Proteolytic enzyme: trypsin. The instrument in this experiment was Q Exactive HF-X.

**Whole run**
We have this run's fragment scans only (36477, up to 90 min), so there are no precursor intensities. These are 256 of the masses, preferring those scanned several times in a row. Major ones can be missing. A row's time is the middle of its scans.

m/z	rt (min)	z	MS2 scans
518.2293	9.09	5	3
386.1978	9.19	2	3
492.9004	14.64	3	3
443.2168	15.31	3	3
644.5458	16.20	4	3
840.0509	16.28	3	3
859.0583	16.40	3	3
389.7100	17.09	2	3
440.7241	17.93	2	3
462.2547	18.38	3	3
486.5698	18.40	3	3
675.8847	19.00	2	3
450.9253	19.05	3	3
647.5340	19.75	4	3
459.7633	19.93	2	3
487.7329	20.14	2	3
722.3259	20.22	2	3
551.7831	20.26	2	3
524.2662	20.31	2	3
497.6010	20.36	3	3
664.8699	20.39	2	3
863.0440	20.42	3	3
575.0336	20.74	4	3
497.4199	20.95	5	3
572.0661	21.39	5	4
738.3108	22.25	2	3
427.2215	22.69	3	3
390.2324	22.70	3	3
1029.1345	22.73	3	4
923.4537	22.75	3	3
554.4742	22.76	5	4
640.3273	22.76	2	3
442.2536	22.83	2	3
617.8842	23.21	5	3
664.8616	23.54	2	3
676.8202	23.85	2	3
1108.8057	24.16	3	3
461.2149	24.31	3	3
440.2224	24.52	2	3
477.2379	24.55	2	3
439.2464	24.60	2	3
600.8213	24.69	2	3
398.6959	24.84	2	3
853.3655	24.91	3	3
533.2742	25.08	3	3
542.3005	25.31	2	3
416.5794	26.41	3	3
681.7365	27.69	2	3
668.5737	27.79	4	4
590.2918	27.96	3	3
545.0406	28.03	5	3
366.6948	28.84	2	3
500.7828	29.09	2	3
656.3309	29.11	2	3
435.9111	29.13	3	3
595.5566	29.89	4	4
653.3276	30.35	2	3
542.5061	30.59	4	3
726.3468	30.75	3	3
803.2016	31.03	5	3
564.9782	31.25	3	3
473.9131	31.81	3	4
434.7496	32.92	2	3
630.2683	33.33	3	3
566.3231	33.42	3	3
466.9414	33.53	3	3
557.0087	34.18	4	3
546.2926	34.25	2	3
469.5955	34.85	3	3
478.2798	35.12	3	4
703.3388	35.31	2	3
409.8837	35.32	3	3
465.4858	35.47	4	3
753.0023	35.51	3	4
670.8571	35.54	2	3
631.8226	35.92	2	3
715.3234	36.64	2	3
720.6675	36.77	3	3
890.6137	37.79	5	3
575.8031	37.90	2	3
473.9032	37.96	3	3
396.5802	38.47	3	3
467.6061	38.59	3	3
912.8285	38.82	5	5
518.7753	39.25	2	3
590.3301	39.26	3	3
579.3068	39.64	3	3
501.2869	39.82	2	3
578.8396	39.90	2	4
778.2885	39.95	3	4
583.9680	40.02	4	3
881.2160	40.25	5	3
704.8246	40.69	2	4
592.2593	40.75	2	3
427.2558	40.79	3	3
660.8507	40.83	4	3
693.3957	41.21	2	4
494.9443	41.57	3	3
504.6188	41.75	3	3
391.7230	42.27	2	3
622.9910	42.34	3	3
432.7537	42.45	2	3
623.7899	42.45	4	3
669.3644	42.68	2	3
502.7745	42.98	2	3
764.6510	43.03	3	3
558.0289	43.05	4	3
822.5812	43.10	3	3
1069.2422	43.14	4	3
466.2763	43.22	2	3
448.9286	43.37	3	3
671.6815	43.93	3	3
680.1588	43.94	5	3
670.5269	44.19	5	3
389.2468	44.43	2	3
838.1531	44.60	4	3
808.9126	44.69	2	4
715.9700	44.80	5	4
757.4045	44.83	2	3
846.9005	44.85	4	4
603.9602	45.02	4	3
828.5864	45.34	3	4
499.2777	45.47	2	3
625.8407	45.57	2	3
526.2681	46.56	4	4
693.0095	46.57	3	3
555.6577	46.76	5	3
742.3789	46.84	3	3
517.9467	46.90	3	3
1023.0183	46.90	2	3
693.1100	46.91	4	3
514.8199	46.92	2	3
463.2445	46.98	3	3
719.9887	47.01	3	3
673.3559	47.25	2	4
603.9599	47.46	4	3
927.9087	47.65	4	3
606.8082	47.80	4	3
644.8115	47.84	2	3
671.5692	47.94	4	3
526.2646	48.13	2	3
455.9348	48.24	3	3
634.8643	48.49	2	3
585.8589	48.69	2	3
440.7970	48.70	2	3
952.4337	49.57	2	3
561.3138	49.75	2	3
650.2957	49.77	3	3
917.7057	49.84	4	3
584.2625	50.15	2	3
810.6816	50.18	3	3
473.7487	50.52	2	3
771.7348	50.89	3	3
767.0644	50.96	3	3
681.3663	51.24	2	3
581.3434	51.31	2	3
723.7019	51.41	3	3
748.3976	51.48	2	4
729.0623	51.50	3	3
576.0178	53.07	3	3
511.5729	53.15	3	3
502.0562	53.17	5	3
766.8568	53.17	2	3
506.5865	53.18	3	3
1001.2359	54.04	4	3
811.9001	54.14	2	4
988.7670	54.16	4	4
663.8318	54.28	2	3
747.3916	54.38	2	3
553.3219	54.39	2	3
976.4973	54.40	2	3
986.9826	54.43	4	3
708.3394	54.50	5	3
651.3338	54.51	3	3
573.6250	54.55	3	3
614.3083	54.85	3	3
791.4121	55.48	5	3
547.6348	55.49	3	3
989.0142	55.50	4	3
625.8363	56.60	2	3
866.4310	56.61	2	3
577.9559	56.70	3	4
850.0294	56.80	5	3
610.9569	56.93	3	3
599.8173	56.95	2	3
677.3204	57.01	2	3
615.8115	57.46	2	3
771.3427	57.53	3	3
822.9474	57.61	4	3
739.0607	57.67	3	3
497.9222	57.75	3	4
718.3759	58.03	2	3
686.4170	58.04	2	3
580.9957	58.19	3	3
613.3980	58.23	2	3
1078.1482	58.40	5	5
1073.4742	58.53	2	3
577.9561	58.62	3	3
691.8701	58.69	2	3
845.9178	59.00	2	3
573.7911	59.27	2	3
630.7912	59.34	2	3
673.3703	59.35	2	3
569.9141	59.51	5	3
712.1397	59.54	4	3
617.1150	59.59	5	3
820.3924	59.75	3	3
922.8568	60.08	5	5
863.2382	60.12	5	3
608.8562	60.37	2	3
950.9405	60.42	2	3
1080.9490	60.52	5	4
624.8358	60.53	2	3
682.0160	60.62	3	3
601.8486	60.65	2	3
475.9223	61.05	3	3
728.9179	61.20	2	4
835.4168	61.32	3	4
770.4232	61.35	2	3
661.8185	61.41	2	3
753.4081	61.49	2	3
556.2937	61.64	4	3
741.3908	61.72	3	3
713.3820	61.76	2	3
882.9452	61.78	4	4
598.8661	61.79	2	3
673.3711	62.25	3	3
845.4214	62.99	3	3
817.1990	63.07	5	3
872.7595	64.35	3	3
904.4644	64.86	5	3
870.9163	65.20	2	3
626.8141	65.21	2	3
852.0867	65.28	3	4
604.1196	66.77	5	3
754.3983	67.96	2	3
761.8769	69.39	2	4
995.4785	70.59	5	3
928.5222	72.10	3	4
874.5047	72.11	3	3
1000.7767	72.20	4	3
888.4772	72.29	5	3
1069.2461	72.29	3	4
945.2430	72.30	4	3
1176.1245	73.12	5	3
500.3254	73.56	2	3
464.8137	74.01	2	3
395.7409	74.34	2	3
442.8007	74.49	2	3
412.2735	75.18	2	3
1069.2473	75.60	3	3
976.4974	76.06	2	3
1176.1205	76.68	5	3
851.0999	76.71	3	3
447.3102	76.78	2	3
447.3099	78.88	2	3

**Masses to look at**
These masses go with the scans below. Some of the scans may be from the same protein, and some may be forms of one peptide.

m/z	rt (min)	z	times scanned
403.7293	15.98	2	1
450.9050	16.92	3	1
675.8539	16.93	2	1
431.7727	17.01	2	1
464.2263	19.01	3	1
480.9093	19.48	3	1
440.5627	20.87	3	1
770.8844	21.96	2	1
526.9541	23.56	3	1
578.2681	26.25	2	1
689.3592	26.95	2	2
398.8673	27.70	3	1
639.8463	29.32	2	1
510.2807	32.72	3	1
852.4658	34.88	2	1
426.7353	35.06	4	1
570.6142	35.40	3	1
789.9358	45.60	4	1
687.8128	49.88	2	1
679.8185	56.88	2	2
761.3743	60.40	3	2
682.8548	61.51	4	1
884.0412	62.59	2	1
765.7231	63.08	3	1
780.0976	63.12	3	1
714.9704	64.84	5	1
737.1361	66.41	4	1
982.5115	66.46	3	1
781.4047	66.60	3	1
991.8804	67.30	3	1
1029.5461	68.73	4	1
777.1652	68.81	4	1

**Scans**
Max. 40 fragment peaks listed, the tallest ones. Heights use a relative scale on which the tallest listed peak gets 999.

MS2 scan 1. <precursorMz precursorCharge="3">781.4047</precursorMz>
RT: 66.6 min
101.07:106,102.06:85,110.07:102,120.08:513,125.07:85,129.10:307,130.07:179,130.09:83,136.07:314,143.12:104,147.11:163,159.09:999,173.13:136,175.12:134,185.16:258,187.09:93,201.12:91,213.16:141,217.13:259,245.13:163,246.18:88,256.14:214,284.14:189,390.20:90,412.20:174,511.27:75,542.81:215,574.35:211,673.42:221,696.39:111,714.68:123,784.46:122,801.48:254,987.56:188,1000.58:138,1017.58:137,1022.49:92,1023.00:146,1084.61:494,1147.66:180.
What each peak is:
147.11,y1+
246.18,y2+
574.35,y5+
673.42,y6+
801.48,y7+
987.56,y8+
1084.61,y9+
542.81,y9++
213.16,b2+
129.10,y1-H2O+
130.09,y1-NH3+
784.46,y7-NH3+
185.16,a2+
173.13,internal-SL-CO
201.12,internal-SL
256.14,internal-WP-CO
284.14,internal-WP
412.20,internal-PWQ
511.27,internal-PWQV
101.07,imm(Q)
102.06,imm(E)
159.09,imm(W)
Assignment: IVGGTNASWGEWPWQVSLQVK (90%)

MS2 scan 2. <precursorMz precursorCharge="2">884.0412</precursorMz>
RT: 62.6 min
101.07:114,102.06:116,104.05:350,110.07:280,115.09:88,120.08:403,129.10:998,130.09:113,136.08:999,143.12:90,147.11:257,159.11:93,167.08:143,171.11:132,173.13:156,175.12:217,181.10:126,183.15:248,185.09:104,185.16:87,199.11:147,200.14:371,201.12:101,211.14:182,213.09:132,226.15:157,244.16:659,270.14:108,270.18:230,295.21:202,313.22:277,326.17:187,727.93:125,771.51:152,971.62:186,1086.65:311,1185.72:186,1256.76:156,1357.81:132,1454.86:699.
What each peak is:
175.12,y1+
771.51,y7+
971.62,y9+
1086.65,y10+
1185.72,y11+
1256.76,y12+
1357.81,y13+
1454.86,y14+
727.93,y14++
200.14,b2+
313.22,b3+
295.21,b3-H2O+
270.14,internal-PTA
Assignment: AKLPTAVDSLLVVTLAR (99%)

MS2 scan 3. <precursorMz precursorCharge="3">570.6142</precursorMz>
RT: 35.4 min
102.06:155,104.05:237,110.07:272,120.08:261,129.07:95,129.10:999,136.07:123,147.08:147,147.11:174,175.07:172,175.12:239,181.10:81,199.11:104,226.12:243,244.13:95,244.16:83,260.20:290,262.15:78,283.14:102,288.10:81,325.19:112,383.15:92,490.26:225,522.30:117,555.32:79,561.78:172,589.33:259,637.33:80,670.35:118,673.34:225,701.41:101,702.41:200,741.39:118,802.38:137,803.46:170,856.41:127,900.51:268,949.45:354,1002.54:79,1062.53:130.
What each peak is:
175.12,y1+
673.34,y6+
802.38,y7+
949.45,y8+
1062.53,y9+
175.07,b2+
288.10,b3-H2O+
147.08,a2+
102.06,imm(E)
104.05,imm(M)
120.08,imm(F)
Assignment: SSMVDKIFEGNNNVR (90%)

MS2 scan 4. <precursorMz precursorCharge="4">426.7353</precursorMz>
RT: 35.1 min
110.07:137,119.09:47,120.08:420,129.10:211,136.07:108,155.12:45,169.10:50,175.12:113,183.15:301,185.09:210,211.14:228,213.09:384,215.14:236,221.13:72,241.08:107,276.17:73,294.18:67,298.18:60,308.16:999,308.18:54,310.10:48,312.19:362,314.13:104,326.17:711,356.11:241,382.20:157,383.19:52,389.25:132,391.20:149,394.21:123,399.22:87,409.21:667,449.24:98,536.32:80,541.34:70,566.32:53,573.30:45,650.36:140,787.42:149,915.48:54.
What each peak is:
175.12,y1+
276.17,y2+
389.25,y3+
536.32,y4+
650.36,y5+
787.42,y6+
394.21,y6++
915.48,y7+
541.34,b5+
449.24,y7-H2O++
573.30,y9-H2O++
211.14,b2-NH3+
110.07,imm(H)
120.08,imm(F)
Assignment: KVEALTFQHNFLTR (99%)

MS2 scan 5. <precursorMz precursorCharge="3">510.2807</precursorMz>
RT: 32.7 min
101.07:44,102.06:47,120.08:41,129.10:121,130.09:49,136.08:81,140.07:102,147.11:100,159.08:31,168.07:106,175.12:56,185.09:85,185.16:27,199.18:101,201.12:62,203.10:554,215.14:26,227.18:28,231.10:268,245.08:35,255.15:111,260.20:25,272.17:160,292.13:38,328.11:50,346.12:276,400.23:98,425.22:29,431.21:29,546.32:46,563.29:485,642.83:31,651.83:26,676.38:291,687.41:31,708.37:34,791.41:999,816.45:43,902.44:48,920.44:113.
What each peak is:
147.11,y1+
260.20,y2+
687.41,y6+
816.45,y7+
651.83,y11++
708.37,y12++
227.18,b2+
129.10,y1-H2O+
130.09,y1-NH3+
642.83,y11-H2O++
199.18,a2+
102.06,imm(E)
Assignment: ILEDNKELENALK (90%)

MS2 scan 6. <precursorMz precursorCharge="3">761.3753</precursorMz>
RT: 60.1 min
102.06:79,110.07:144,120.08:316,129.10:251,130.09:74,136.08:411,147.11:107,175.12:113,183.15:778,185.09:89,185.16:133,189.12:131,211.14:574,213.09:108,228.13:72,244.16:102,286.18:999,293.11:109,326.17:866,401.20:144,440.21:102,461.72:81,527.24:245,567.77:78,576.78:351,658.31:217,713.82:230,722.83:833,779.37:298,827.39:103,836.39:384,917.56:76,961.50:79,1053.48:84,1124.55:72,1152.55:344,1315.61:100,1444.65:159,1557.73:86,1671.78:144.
What each peak is:
189.12,y2+
286.18,y3+
401.20,y4+
461.72,b8++
1053.48,b9+
527.24,b9++
1152.55,b10+
576.78,b10++
1315.61,b11+
658.31,b11++
1444.65,b12+
722.83,b12++
1557.73,b13+
779.37,b13++
1671.78,b14+
836.39,b14++
567.77,b10-H2O++
713.82,b12-H2O++
827.39,b14-H2O++
102.06,a1+
1124.55,a10+
183.15,internal-PL-CO
185.09,internal-DP-CO
211.14,internal-PL
213.09,internal-DP
228.13,internal-LN
293.11,internal-YE
326.17,internal-PLD
440.21,internal-NPLD
110.07,imm(H)
136.08,imm(Y)
Assignment: EGALHREEMVYELNPLDPLG (99%)

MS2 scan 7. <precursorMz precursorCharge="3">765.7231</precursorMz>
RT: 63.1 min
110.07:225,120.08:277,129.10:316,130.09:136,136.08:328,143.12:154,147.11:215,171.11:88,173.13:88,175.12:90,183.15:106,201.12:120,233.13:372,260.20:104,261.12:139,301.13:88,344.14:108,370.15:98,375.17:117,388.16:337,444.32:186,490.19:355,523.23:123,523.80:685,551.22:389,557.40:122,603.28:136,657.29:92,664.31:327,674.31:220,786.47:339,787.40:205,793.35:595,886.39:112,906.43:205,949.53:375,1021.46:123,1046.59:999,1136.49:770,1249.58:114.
What each peak is:
147.11,y1+
260.20,y2+
444.32,y4+
557.40,y5+
786.47,y7+
949.53,y8+
1046.59,y9+
523.80,y9++
388.16,b3+
551.22,b4+
664.31,b5+
793.35,b6+
906.43,b7+
1021.46,b8+
1136.49,b9+
1249.58,b10+
129.10,y1-H2O+
130.09,y1-NH3+
370.15,b3-H2O+
523.23,a4+
233.13,internal-PY-CO
261.12,internal-PY
301.13,internal-HY
344.14,internal-IDD
375.17,internal-PYN
490.19,internal-PYND
603.28,internal-PYNDI
674.31,internal-PYNDIA
110.07,imm(H)
136.08,imm(Y)
Assignment: YSHYIEIDDIPYNDIALLK (99%)

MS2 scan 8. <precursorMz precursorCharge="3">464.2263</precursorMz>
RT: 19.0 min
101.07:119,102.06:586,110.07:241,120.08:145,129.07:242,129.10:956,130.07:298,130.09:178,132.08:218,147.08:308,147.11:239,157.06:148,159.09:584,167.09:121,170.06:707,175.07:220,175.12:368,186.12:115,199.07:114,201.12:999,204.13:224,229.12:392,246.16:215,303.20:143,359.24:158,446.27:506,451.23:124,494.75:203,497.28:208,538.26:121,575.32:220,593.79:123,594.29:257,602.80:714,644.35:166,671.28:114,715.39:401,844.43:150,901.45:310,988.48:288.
What each peak is:
175.12,y1+
246.16,y2+
359.24,y3+
446.27,y4+
575.32,y5+
602.80,y10++
593.79,y10-H2O++
594.29,y10-NH3++
671.28,b5-NH3+
101.07,imm(Q)
102.06,imm(E)
159.09,imm(W)
Assignment: WSREEQESLAR (99%)

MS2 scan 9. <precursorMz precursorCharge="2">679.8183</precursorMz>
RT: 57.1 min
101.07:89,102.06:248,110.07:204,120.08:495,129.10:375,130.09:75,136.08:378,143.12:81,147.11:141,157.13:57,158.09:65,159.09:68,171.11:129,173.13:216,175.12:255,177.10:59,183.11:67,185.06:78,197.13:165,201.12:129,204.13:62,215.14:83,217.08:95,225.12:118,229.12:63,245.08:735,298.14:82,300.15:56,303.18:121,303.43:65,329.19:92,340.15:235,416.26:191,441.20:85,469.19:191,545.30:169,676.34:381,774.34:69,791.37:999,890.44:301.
What each peak is:
175.12,y1+
303.18,y2+
416.26,y3+
545.30,y4+
676.34,y5+
791.37,y6+
890.44,y7+
225.12,b2+
340.15,b3+
469.19,b4+
158.09,y1-NH3+
774.34,y6-NH3+
197.13,a2+
441.20,a4+
201.12,internal-ID-CO
217.08,internal-DE-CO
229.12,internal-ID
245.08,internal-DE
101.07,imm(Q)
102.06,imm(E)
Assignment: [-17.0265]-QIDEVDMELQR (99%)

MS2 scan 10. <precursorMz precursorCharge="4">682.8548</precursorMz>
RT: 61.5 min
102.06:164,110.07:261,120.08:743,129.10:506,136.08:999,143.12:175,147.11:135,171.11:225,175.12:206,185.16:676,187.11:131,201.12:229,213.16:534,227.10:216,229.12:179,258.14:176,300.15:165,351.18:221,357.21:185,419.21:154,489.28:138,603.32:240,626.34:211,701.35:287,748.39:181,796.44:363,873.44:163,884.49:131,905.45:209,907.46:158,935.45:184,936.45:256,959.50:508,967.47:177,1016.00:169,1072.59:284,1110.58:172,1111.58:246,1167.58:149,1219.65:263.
What each peak is:
175.12,y1+
489.28,y4+
626.34,y5+
796.44,y7+
959.50,y8+
1072.59,y9+
1219.65,y10+
748.39,y12++
873.44,y14++
967.47,y16++
1016.00,y17++
213.16,b2+
185.16,a2+
143.12,internal-GL-CO
171.11,internal-GL
187.11,internal-VS
227.10,internal-EP
258.14,internal-SGL
300.15,internal-GLE
357.21,internal-LVSG
102.06,imm(E)
110.07,imm(H)
120.08,imm(F)
136.08,imm(Y)
Assignment: VLVSGLEPSTSYEFFLYGLHEGKR (99%)

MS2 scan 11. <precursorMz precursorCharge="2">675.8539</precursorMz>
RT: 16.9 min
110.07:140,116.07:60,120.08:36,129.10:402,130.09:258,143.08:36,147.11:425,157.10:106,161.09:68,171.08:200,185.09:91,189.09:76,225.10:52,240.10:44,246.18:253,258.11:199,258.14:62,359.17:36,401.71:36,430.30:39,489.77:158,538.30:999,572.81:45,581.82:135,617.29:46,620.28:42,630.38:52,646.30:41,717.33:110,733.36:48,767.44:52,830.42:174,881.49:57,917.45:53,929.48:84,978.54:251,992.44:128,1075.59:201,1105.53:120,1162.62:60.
What each peak is:
147.11,y1+
246.18,y2+
430.30,y4+
630.38,y6+
767.44,y7+
881.49,y8+
978.54,y9+
489.77,y9++
1075.59,y10+
538.30,y10++
1162.62,y11+
581.82,y11++
189.09,b2+
992.44,b10+
1105.53,b11+
129.10,y1-H2O+
130.09,y1-NH3+
572.81,y11-H2O++
171.08,b2-H2O+
258.11,b3-H2O+
161.09,a2+
157.10,internal-SP-CO
185.09,internal-SP
620.28,internal-PNHAEA
646.30,internal-PPNHAE
110.07,imm(H)
Assignment: STSPPNHAEAIVK (99%)

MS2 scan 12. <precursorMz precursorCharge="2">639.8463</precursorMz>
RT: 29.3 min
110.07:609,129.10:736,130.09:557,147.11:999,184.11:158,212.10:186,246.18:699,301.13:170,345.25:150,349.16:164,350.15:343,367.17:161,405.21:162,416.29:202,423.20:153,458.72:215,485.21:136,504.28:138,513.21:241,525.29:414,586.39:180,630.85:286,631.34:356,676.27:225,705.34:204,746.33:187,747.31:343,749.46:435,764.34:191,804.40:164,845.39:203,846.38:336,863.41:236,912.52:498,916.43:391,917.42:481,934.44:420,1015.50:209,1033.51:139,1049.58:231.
What each peak is:
147.11,y1+
246.18,y2+
345.25,y3+
416.29,y4+
586.39,y6+
749.46,y7+
912.52,y8+
1049.58,y9+
525.29,y9++
367.17,b3+
764.34,b6+
863.41,b7+
934.44,b8+
1033.51,b9+
129.10,y1-H2O+
130.09,y1-NH3+
212.10,b2-H2O+
349.16,b3-H2O+
350.15,b3-NH3+
513.21,b4-NH3+
676.27,b5-NH3+
746.33,b6-H2O+
747.31,b6-NH3+
845.39,b7-H2O+
846.38,b7-NH3+
423.20,b7-H2O++
916.43,b8-H2O+
917.42,b8-NH3+
458.72,b8-H2O++
1015.50,b9-H2O+
630.85,parent-H2O++
631.34,parent-NH3++
301.13,internal-HY
405.21,internal-YAVA
110.07,imm(H)
Assignment: QTHYYAVAVVK (99%)

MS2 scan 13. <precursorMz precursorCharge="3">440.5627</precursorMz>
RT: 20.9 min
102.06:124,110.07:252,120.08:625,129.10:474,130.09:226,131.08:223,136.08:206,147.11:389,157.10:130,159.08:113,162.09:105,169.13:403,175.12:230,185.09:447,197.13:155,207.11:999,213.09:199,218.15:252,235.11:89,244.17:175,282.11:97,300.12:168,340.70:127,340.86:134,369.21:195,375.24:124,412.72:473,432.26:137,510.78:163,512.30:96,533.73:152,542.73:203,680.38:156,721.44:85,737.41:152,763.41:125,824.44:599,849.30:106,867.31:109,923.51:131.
What each peak is:
175.12,y1+
375.24,y3+
512.30,y4+
680.38,y6+
340.70,y6++
737.41,y7+
369.21,y7++
824.44,y8+
412.72,y8++
923.51,y9+
510.78,y10++
340.86,y10+++
213.09,b2+
300.12,b3+
282.11,b3-H2O+
185.09,a2+
110.07,imm(H)
Assignment: DPSPVSGPAHLSR (99%)

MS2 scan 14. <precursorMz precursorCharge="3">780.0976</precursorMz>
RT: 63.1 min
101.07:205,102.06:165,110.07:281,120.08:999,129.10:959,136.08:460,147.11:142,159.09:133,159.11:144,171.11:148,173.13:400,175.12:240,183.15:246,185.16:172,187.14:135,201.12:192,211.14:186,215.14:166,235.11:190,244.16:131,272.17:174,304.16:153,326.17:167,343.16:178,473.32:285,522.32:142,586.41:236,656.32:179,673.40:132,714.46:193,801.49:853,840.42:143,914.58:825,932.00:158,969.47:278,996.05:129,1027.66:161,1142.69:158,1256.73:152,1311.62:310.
What each peak is:
147.11,y1+
473.32,y4+
586.41,y5+
714.46,y6+
801.49,y7+
914.58,y8+
1027.66,y9+
1142.69,y10+
1256.73,y11+
932.00,y16++
996.05,y17++
235.11,b2+
840.42,b7+
969.47,b8+
1311.62,b11+
656.32,b11++
129.10,y1-H2O+
171.11,internal-LG
173.13,internal-SI-CO
201.12,internal-SI
343.16,internal-LND
101.07,imm(Q)
102.06,imm(E)
120.08,imm(F)
136.08,imm(Y)
Assignment: FSIKSNYELNDILSQLGIRK (99%)

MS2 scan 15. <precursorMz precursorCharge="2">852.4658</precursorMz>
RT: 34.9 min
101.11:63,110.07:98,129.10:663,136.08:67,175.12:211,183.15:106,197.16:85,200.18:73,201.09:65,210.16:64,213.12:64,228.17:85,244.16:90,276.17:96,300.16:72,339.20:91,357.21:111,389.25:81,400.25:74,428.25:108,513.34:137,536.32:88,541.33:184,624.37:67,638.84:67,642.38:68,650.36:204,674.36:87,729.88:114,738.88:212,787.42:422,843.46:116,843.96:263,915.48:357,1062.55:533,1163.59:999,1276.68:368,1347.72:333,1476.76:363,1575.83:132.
Same neutral mass as scan 4, in a different charge state and at about the same time. Recurring here: that scan's b5+, y1+, y2+, y3+, y4+, y5+, y6+ and y7+.
What each peak is:
175.12,y1+
276.17,y2+
389.25,y3+
536.32,y4+
650.36,y5+
787.42,y6+
915.48,y7+
1062.55,y8+
1163.59,y9+
1276.68,y10+
638.84,y10++
1347.72,y11+
674.36,y11++
1476.76,y12+
738.88,y12++
1575.83,y13+
228.17,b2+
357.21,b3+
428.25,b4+
541.33,b5+
642.38,b6+
729.88,y12-H2O++
210.16,b2-H2O+
339.20,b3-H2O+
624.37,b6-H2O+
101.11,a1+
200.18,a2+
400.25,a4+
513.34,a5+
843.46,parent-H2O++
843.96,parent-NH3++
201.09,internal-EA
300.16,internal-VEA
110.07,imm(H)
Assignment: KVEALTFQHNFLTR (99%)

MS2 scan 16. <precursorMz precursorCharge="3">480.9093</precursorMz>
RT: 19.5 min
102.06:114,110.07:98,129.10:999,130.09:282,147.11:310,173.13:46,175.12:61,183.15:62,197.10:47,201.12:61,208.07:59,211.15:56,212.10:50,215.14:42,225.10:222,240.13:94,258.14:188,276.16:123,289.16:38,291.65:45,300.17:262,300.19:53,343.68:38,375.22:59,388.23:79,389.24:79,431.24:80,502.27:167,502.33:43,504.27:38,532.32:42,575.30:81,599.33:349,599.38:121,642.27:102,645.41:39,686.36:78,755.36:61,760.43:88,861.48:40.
What each peak is:
175.12,y1+
289.16,y2+
388.23,y3+
502.27,y4+
599.33,y5+
300.17,y5++
686.36,y6+
343.68,y6++
642.27,b6+
755.36,b7+
291.65,y5-NH3++
240.13,internal-GLS-H2O
258.14,internal-GLS
102.06,imm(E)
Assignment: DDKPEGLSPNVNR (99%)

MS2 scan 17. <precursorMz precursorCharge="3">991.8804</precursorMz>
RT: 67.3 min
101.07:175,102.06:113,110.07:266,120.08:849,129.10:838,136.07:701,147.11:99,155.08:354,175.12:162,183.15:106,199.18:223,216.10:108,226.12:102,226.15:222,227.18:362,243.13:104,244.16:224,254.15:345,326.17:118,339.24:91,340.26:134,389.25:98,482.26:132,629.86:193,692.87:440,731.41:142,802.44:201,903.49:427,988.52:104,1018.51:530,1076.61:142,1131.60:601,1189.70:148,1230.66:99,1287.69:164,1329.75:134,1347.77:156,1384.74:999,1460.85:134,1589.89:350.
What each peak is:
175.12,y1+
389.25,y3+
731.41,y6+
802.44,y7+
903.49,y8+
1018.51,y9+
1131.60,y10+
1230.66,y11+
1287.69,y12+
1384.74,y13+
692.87,y13++
227.18,b2+
340.26,b3+
1076.61,b10+
1189.70,b11+
1347.77,b13+
1460.85,b14+
1589.89,b15+
629.86,b12-H2O++
1329.75,b13-H2O+
199.18,a2+
155.08,internal-PG
243.13,internal-LE
254.15,internal-PGV
482.26,internal-PGVLD
102.06,imm(E)
110.07,imm(H)
Assignment: LLLLDLSHNGLSALEPGVLDTANVETLR (99%)

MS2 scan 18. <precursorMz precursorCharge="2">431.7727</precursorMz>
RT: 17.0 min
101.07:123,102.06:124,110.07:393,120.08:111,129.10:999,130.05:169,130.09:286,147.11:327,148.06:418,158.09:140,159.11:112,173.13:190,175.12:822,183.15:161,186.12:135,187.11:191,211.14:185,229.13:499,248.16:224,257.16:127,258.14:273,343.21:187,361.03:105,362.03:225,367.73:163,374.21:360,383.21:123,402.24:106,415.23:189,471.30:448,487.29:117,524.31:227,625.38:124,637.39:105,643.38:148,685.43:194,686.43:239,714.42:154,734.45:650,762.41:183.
What each peak is:
147.11,y1+
248.16,y2+
524.31,y4+
637.39,y5+
734.45,y6+
367.73,y6++
129.10,y1-H2O+
130.09,y1-NH3+
Assignment: KPIYITK (99%)

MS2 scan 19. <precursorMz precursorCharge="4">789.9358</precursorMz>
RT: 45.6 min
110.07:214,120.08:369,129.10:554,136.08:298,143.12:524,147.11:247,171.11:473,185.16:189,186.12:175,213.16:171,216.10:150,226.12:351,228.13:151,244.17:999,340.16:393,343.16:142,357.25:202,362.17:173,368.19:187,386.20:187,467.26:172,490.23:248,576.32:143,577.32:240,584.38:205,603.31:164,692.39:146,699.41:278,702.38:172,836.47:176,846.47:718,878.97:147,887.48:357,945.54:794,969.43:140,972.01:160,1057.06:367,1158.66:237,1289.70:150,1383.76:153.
What each peak is:
147.11,y1+
244.17,y2+
357.25,y3+
584.38,y5+
699.41,y6+
846.47,y7+
945.54,y8+
1158.66,y10+
1383.76,y12+
692.39,y12++
171.11,b2+
386.20,b4+
887.48,b16++
1057.06,b19++
129.10,y1-H2O+
368.19,b4-H2O+
467.26,b5-H2O+
878.97,b16-NH3++
143.12,a2+
185.16,internal-VI-CO
213.16,internal-VI
216.10,internal-NT
226.12,internal-PQ
228.13,internal-VQ
340.16,internal-PQN
343.16,internal-DVQ
362.17,internal-VFD
490.23,internal-FDVQ
110.07,imm(H)
120.08,imm(F)
Assignment: VANTVIQTK[+57.0215]VVNHSPQPQNVVFDVQIPK (20%); VANTVIQTKVVNH[+57.0215]SPQPQNVVFDVQIPK (15%)

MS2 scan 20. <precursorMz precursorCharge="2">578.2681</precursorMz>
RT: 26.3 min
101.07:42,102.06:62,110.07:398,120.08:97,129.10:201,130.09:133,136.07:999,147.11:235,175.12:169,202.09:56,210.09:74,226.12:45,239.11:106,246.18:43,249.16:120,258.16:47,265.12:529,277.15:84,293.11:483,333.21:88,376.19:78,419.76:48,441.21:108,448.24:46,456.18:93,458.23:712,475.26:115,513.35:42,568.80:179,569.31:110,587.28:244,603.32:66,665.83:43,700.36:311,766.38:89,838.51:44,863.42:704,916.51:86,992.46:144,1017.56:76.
What each peak is:
175.12,y1+
458.23,y4+
587.28,y5+
700.36,y6+
863.42,y7+
992.46,y8+
293.11,b2+
456.18,b3+
441.21,y4-NH3+
265.12,a2+
249.16,internal-YL-CO
277.15,internal-YL
102.06,imm(E)
136.07,imm(Y)
Assignment: YEYLEPGER (99%)
Looks chimeric with: HTLNQIDSVK/2 at m/z 577.81, with y1+ 147.11, b2+ 239.11, y2+ 246.18, y3+ 333.21, y4+ 448.24, y8+ 916.51, y9+ 1017.56

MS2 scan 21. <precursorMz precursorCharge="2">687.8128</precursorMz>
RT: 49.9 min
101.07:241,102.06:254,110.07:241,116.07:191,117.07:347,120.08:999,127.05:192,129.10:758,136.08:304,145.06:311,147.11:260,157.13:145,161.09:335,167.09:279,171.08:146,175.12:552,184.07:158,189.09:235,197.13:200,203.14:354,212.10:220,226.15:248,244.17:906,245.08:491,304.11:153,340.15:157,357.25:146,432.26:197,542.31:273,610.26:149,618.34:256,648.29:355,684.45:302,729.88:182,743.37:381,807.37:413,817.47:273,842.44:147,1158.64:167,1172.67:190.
Against scan 9, the neutral mass is about 15.99 Da heavier. Shared peaks include that scan's b3+ and y1+. Shifted by that mass: scan 9's y6+ to 807.37.
What each peak is:
175.12,y1+
807.37,y6+
340.15,b3+
743.37,y6-CH4SO+
842.44,y7-CH4SO+
197.13,a2+
101.07,imm(Q)
102.06,imm(E)
Assignment: [-17.0265]-QIDEVDM[+15.9949]ELQR (90%)

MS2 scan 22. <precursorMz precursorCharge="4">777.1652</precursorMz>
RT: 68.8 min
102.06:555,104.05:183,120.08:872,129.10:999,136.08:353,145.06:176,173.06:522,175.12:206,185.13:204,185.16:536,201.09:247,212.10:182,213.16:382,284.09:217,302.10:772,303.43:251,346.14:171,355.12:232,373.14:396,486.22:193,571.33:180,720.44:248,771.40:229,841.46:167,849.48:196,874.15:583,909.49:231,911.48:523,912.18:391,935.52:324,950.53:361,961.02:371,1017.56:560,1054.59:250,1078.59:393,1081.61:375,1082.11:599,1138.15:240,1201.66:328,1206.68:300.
What each peak is:
175.12,y1+
720.44,y6+
849.48,y7+
950.53,y8+
1078.59,y9+
1206.68,y10+
911.48,y16++
961.02,y17++
1017.56,y18++
1081.61,y19++
1138.15,y20++
874.15,y23+++
935.52,y25+++
173.06,b2+
302.10,b3+
373.14,b4+
486.22,b5+
284.09,b3-H2O+
355.12,b4-H2O+
145.06,a2+
185.13,internal-AL
185.16,internal-LV-CO
201.09,internal-EA
213.16,internal-LV
346.14,internal-VDM
102.06,imm(E)
104.05,imm(M)
120.08,imm(F)
1082.11,y19++ 13C
Assignment: DGEALVDMLKLVTQTEGVKQTEATLLFR (99%)

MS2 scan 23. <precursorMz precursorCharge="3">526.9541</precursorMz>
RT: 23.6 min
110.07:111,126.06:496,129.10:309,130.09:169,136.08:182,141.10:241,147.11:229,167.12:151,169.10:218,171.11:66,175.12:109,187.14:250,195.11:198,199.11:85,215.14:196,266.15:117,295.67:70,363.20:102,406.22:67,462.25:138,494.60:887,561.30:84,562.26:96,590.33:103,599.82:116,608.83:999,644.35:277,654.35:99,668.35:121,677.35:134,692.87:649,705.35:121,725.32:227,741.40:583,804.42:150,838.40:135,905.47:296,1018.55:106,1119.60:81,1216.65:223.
What each peak is:
147.11,y1+
590.33,y5+
295.67,y5++
705.35,y6+
804.42,y7+
905.47,y8+
1018.55,y9+
1119.60,y10+
1216.65,y11+
608.83,y11++
644.35,y12++
692.87,y13++
462.25,y13+++
741.40,y14++
494.60,y14+++
195.11,b2+
363.20,b4+
561.30,b6+
129.10,y1-H2O+
130.09,y1-NH3+
599.82,y11-H2O++
167.12,a2+
141.10,internal-PA-CO
169.10,internal-PA
171.11,internal-PT-CO
187.14,internal-TL-CO
199.11,internal-PT
215.14,internal-TL
266.15,internal-PPA
Assignment: PPPAPTLTVDRESAK (99%)

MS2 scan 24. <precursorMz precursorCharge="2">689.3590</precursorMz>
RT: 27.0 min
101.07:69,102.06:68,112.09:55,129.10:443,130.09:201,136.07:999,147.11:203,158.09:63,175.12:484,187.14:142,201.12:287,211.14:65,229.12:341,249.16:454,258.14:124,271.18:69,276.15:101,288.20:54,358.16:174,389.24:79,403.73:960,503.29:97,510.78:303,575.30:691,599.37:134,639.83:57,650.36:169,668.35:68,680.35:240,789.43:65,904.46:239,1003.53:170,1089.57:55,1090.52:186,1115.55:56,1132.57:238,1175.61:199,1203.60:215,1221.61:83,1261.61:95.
What each peak is:
175.12,y1+
288.20,y2+
503.29,y4+
650.36,y5+
403.73,y6++
510.78,y8++
575.30,y9++
639.83,y10++
229.12,b2+
358.16,b3+
1090.52,b9+
1203.60,b10+
158.09,y1-NH3+
271.18,y2-NH3+
789.43,y6-NH3+
904.46,y7-NH3+
1003.53,y8-NH3+
1132.57,y9-NH3+
1261.61,y10-NH3+
201.12,a2+
1175.61,a10+
680.35,parent-H2O++
101.07,imm(Q)
102.06,imm(E)
112.09,imm(R-NH3)
Assignment: VEEVDRFSQLR (99%)

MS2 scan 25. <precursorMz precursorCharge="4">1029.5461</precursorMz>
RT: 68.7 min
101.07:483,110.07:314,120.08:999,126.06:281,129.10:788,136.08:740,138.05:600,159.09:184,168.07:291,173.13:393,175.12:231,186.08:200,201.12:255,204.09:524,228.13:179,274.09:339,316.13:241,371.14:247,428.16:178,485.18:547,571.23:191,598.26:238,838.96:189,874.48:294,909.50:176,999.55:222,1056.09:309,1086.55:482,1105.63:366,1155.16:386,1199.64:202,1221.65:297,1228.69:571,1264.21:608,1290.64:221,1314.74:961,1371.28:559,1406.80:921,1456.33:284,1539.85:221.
What each peak is:
175.12,y1+
874.48,y7+
1086.55,y9+
1199.64,y10+
1539.85,y14+
838.96,y15++
999.55,y18++
1056.09,y19++
1105.63,y20++
1155.16,y21++
1228.69,y22++
1264.21,y23++
1314.74,y24++
1371.28,y25++
1406.80,y26++
1456.33,y27++
371.14,b3-H2O+
428.16,b4-H2O+
485.18,b5-H2O+
598.26,b6-H2O+
173.13,internal-TV-CO
201.12,internal-TV
228.13,internal-GGL
101.07,imm(Q)
110.07,imm(H)
120.08,imm(F)
Assignment: EMQGGLVGSDETVALTAFVVIALHHGLAVLPDKNSEQLR (90%)

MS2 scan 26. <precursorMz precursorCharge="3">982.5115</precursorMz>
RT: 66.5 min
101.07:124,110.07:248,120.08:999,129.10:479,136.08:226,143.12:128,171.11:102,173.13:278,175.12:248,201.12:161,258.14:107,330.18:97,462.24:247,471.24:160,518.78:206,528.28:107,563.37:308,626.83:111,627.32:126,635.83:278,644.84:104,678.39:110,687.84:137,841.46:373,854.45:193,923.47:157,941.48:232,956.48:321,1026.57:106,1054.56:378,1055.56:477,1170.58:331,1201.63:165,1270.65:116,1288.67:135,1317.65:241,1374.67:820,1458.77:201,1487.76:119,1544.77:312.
What each peak is:
175.12,y1+
563.37,y4+
678.39,y5+
841.46,y6+
956.48,y7+
1055.56,y8+
528.28,y8++
1170.58,y9+
1317.65,y10+
1374.67,y11+
687.84,y11++
1487.76,y12+
1544.77,y13+
627.32,b5+
854.45,b7+
941.48,b8+
471.24,b8++
1054.56,b9+
1201.63,b10+
1288.67,b11+
644.84,b11++
1458.77,b13+
923.47,b8-H2O+
462.24,b8-H2O++
518.78,b9-H2O++
1270.65,b11-H2O+
635.83,b11-H2O++
101.07,a1+
1026.57,a9+
143.12,internal-LG-CO
171.11,internal-LG
173.13,internal-IS-CO
201.12,internal-IS
258.14,internal-SLG
120.08,imm(F)
136.08,imm(Y)
Assignment: QNIRDNISLFSLGIGFDVDYDFLKR (99%)

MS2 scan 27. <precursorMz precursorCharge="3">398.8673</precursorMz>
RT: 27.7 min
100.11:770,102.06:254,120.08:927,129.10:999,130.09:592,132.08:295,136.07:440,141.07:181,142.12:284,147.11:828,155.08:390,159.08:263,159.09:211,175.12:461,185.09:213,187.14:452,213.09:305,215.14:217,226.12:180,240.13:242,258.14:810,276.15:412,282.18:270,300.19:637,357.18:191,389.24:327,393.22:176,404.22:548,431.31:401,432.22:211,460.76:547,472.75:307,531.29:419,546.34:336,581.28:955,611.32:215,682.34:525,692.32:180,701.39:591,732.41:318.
What each peak is:
147.11,y1+
276.15,y2+
389.24,y3+
404.22,y6++
460.76,y7++
129.10,y1-H2O+
130.09,y1-NH3+
258.14,y2-H2O+
102.06,imm(E)
120.08,imm(F)
Assignment: NC[+57.0215]LRDFIEK (99%)

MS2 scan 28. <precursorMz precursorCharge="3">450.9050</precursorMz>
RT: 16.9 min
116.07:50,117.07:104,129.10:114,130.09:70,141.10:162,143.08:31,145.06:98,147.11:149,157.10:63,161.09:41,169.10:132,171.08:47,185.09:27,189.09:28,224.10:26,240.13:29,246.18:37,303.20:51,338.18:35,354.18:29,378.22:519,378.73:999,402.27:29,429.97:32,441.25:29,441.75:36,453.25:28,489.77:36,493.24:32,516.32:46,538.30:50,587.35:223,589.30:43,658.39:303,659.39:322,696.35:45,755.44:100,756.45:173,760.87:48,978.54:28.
The same neutral mass as scan 11, at another charge and at about the same time. The peaks in common include that scan's b2+, y1+, y2+, y9+, y9++ and y10++.
What each peak is:
147.11,y1+
246.18,y2+
441.25,y8++
978.54,y9+
489.77,y9++
538.30,y10++
189.09,b2+
129.10,y1-H2O+
130.09,y1-NH3+
171.08,b2-H2O+
161.09,a2+
Assignment: STSPPNHAEAIVK (90%)

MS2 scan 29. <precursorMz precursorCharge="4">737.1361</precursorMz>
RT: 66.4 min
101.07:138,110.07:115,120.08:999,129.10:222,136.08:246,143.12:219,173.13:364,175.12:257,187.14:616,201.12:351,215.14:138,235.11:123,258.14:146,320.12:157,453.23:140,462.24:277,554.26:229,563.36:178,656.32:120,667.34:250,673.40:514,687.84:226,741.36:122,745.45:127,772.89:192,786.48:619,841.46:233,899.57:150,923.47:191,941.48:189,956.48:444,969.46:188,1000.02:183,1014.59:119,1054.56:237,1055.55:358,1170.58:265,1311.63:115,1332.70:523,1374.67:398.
The same neutral mass as scan 26, in a different charge state and at about the same time. Recurring here: scan 26's y1+, y4+, y6+, y7+, y8+, y9+, y11+ and y11++.
What each peak is:
175.12,y1+
563.36,y4+
841.46,y6+
956.48,y7+
1055.55,y8+
1170.58,y9+
1374.67,y11+
687.84,y11++
772.89,y13++
741.36,b6+
941.48,b8+
1054.56,b9+
923.47,b8-H2O+
462.24,b8-H2O++
101.07,a1+
173.13,internal-IS-CO
201.12,internal-IS
235.11,internal-FS
258.14,internal-SLG
320.12,internal-GFD
120.08,imm(F)
136.08,imm(Y)
Assignment: QNIRDNISLFSLGIGFDVDYDFLKR (90%)

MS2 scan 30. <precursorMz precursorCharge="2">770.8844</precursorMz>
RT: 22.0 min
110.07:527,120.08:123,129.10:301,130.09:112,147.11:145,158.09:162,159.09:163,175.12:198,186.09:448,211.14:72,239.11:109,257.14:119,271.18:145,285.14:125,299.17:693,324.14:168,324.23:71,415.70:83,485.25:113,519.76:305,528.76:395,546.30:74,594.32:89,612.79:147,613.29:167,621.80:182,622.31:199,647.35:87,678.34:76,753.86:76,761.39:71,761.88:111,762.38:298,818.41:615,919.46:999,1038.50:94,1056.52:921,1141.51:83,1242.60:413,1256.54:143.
What each peak is:
175.12,y1+
546.30,y5+
647.35,y6+
761.39,y7+
818.41,y8+
919.46,y9+
1056.52,y10+
528.76,y10++
1242.60,y11+
621.80,y11++
678.34,y12++
186.09,b2+
299.17,b3+
485.25,b4+
622.31,b5+
1038.50,y10-H2O+
519.76,y10-H2O++
612.79,y11-H2O++
613.29,y11-NH3++
158.09,a2+
271.18,a3+
594.32,a5+
761.88,parent-H2O++
762.38,parent-NH3++
239.11,internal-HT
324.14,internal-WH
110.07,imm(H)
159.09,imm(W)
Assignment: NALWHTGNTSGQVR (99%)

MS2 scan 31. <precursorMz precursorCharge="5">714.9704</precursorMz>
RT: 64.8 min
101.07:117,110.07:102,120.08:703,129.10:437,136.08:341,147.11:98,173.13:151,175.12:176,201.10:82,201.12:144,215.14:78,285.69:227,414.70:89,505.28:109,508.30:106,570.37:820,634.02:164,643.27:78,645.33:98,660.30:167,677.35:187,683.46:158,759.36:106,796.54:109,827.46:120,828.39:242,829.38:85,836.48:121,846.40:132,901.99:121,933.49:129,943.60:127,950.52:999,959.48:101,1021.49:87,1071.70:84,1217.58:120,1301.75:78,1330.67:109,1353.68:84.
What each peak is:
175.12,y1+
508.30,y4+
827.46,y7+
1353.68,y12+
677.35,y12++
129.10,a2+
101.07,imm(Q)
110.07,imm(H)
120.08,imm(F)
Assignment: GVTFLLRLEGEDQFLEVAEAPEATQATFPVHR (60%)

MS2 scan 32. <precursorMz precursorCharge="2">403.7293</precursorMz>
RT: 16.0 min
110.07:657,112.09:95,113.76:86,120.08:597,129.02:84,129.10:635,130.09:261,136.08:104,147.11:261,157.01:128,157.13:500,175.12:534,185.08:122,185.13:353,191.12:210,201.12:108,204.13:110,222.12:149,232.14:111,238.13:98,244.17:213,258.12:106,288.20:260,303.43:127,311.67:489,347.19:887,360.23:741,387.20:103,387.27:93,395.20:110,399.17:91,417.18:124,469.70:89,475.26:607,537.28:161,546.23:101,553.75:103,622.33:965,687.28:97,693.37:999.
What each peak is:
175.12,y1+
232.14,y2+
360.23,y3+
475.26,y4+
238.13,y4++
622.33,y5+
311.67,y5++
693.37,y6+
347.19,y6++
185.13,b2+
157.13,a2+
112.09,imm(R-NH3)
120.08,imm(F)
Assignment: IAFDKGR (99%)

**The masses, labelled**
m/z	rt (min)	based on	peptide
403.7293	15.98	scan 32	IAFDKGR
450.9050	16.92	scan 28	STSPPNHAEAIVK
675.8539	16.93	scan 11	STSPPNHAEAIVK
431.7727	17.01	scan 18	KPIYITK
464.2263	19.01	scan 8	WSREEQESLAR
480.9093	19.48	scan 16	DDKPEGLSPNVNR
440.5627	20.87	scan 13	DPSPVSGPAHLSR
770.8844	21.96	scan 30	NALWHTGNTSGQVR
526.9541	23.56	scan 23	PPPAPTLTVDRESAK
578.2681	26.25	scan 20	YEYLEPGER
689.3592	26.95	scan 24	VEEVDRFSQLR
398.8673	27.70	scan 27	NC[+57.0215]LRDFIEK
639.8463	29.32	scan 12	QTHYYAVAVVK
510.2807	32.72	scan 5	ILEDNKELENALK
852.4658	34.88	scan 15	KVEALTFQHNFLTR
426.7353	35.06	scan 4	KVEALTFQHNFLTR
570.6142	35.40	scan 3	SSMVDKIFEGNNNVR
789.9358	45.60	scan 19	VANTVIQTK[+57.0215]VVNHSPQPQNVVFDVQIPK (only a guess)
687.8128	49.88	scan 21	[-17.0265]-QIDEVDM[+15.9949]ELQR
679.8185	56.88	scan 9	[-17.0265]-QIDEVDMELQR
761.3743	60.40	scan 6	EGALHREEMVYELNPLDPLG
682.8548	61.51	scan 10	VLVSGLEPSTSYEFFLYGLHEGKR
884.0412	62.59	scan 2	AKLPTAVDSLLVVTLAR
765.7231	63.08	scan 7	YSHYIEIDDIPYNDIALLK
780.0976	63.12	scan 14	FSIKSNYELNDILSQLGIRK
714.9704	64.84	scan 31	GVTFLLRLEGEDQFLEVAEAPEATQATFPVHR (uncertain)
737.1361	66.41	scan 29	QNIRDNISLFSLGIGFDVDYDFLKR
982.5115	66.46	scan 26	QNIRDNISLFSLGIGFDVDYDFLKR
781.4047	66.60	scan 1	IVGGTNASWGEWPWQVSLQVK
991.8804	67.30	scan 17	LLLLDLSHNGLSALEPGVLDTANVETLR
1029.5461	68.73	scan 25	EMQGGLVGSDETVALTAFVVIALHHGLAVLPDKNSEQLR
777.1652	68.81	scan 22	DGEALVDMLKLVTQTEGVKQTEATLLFR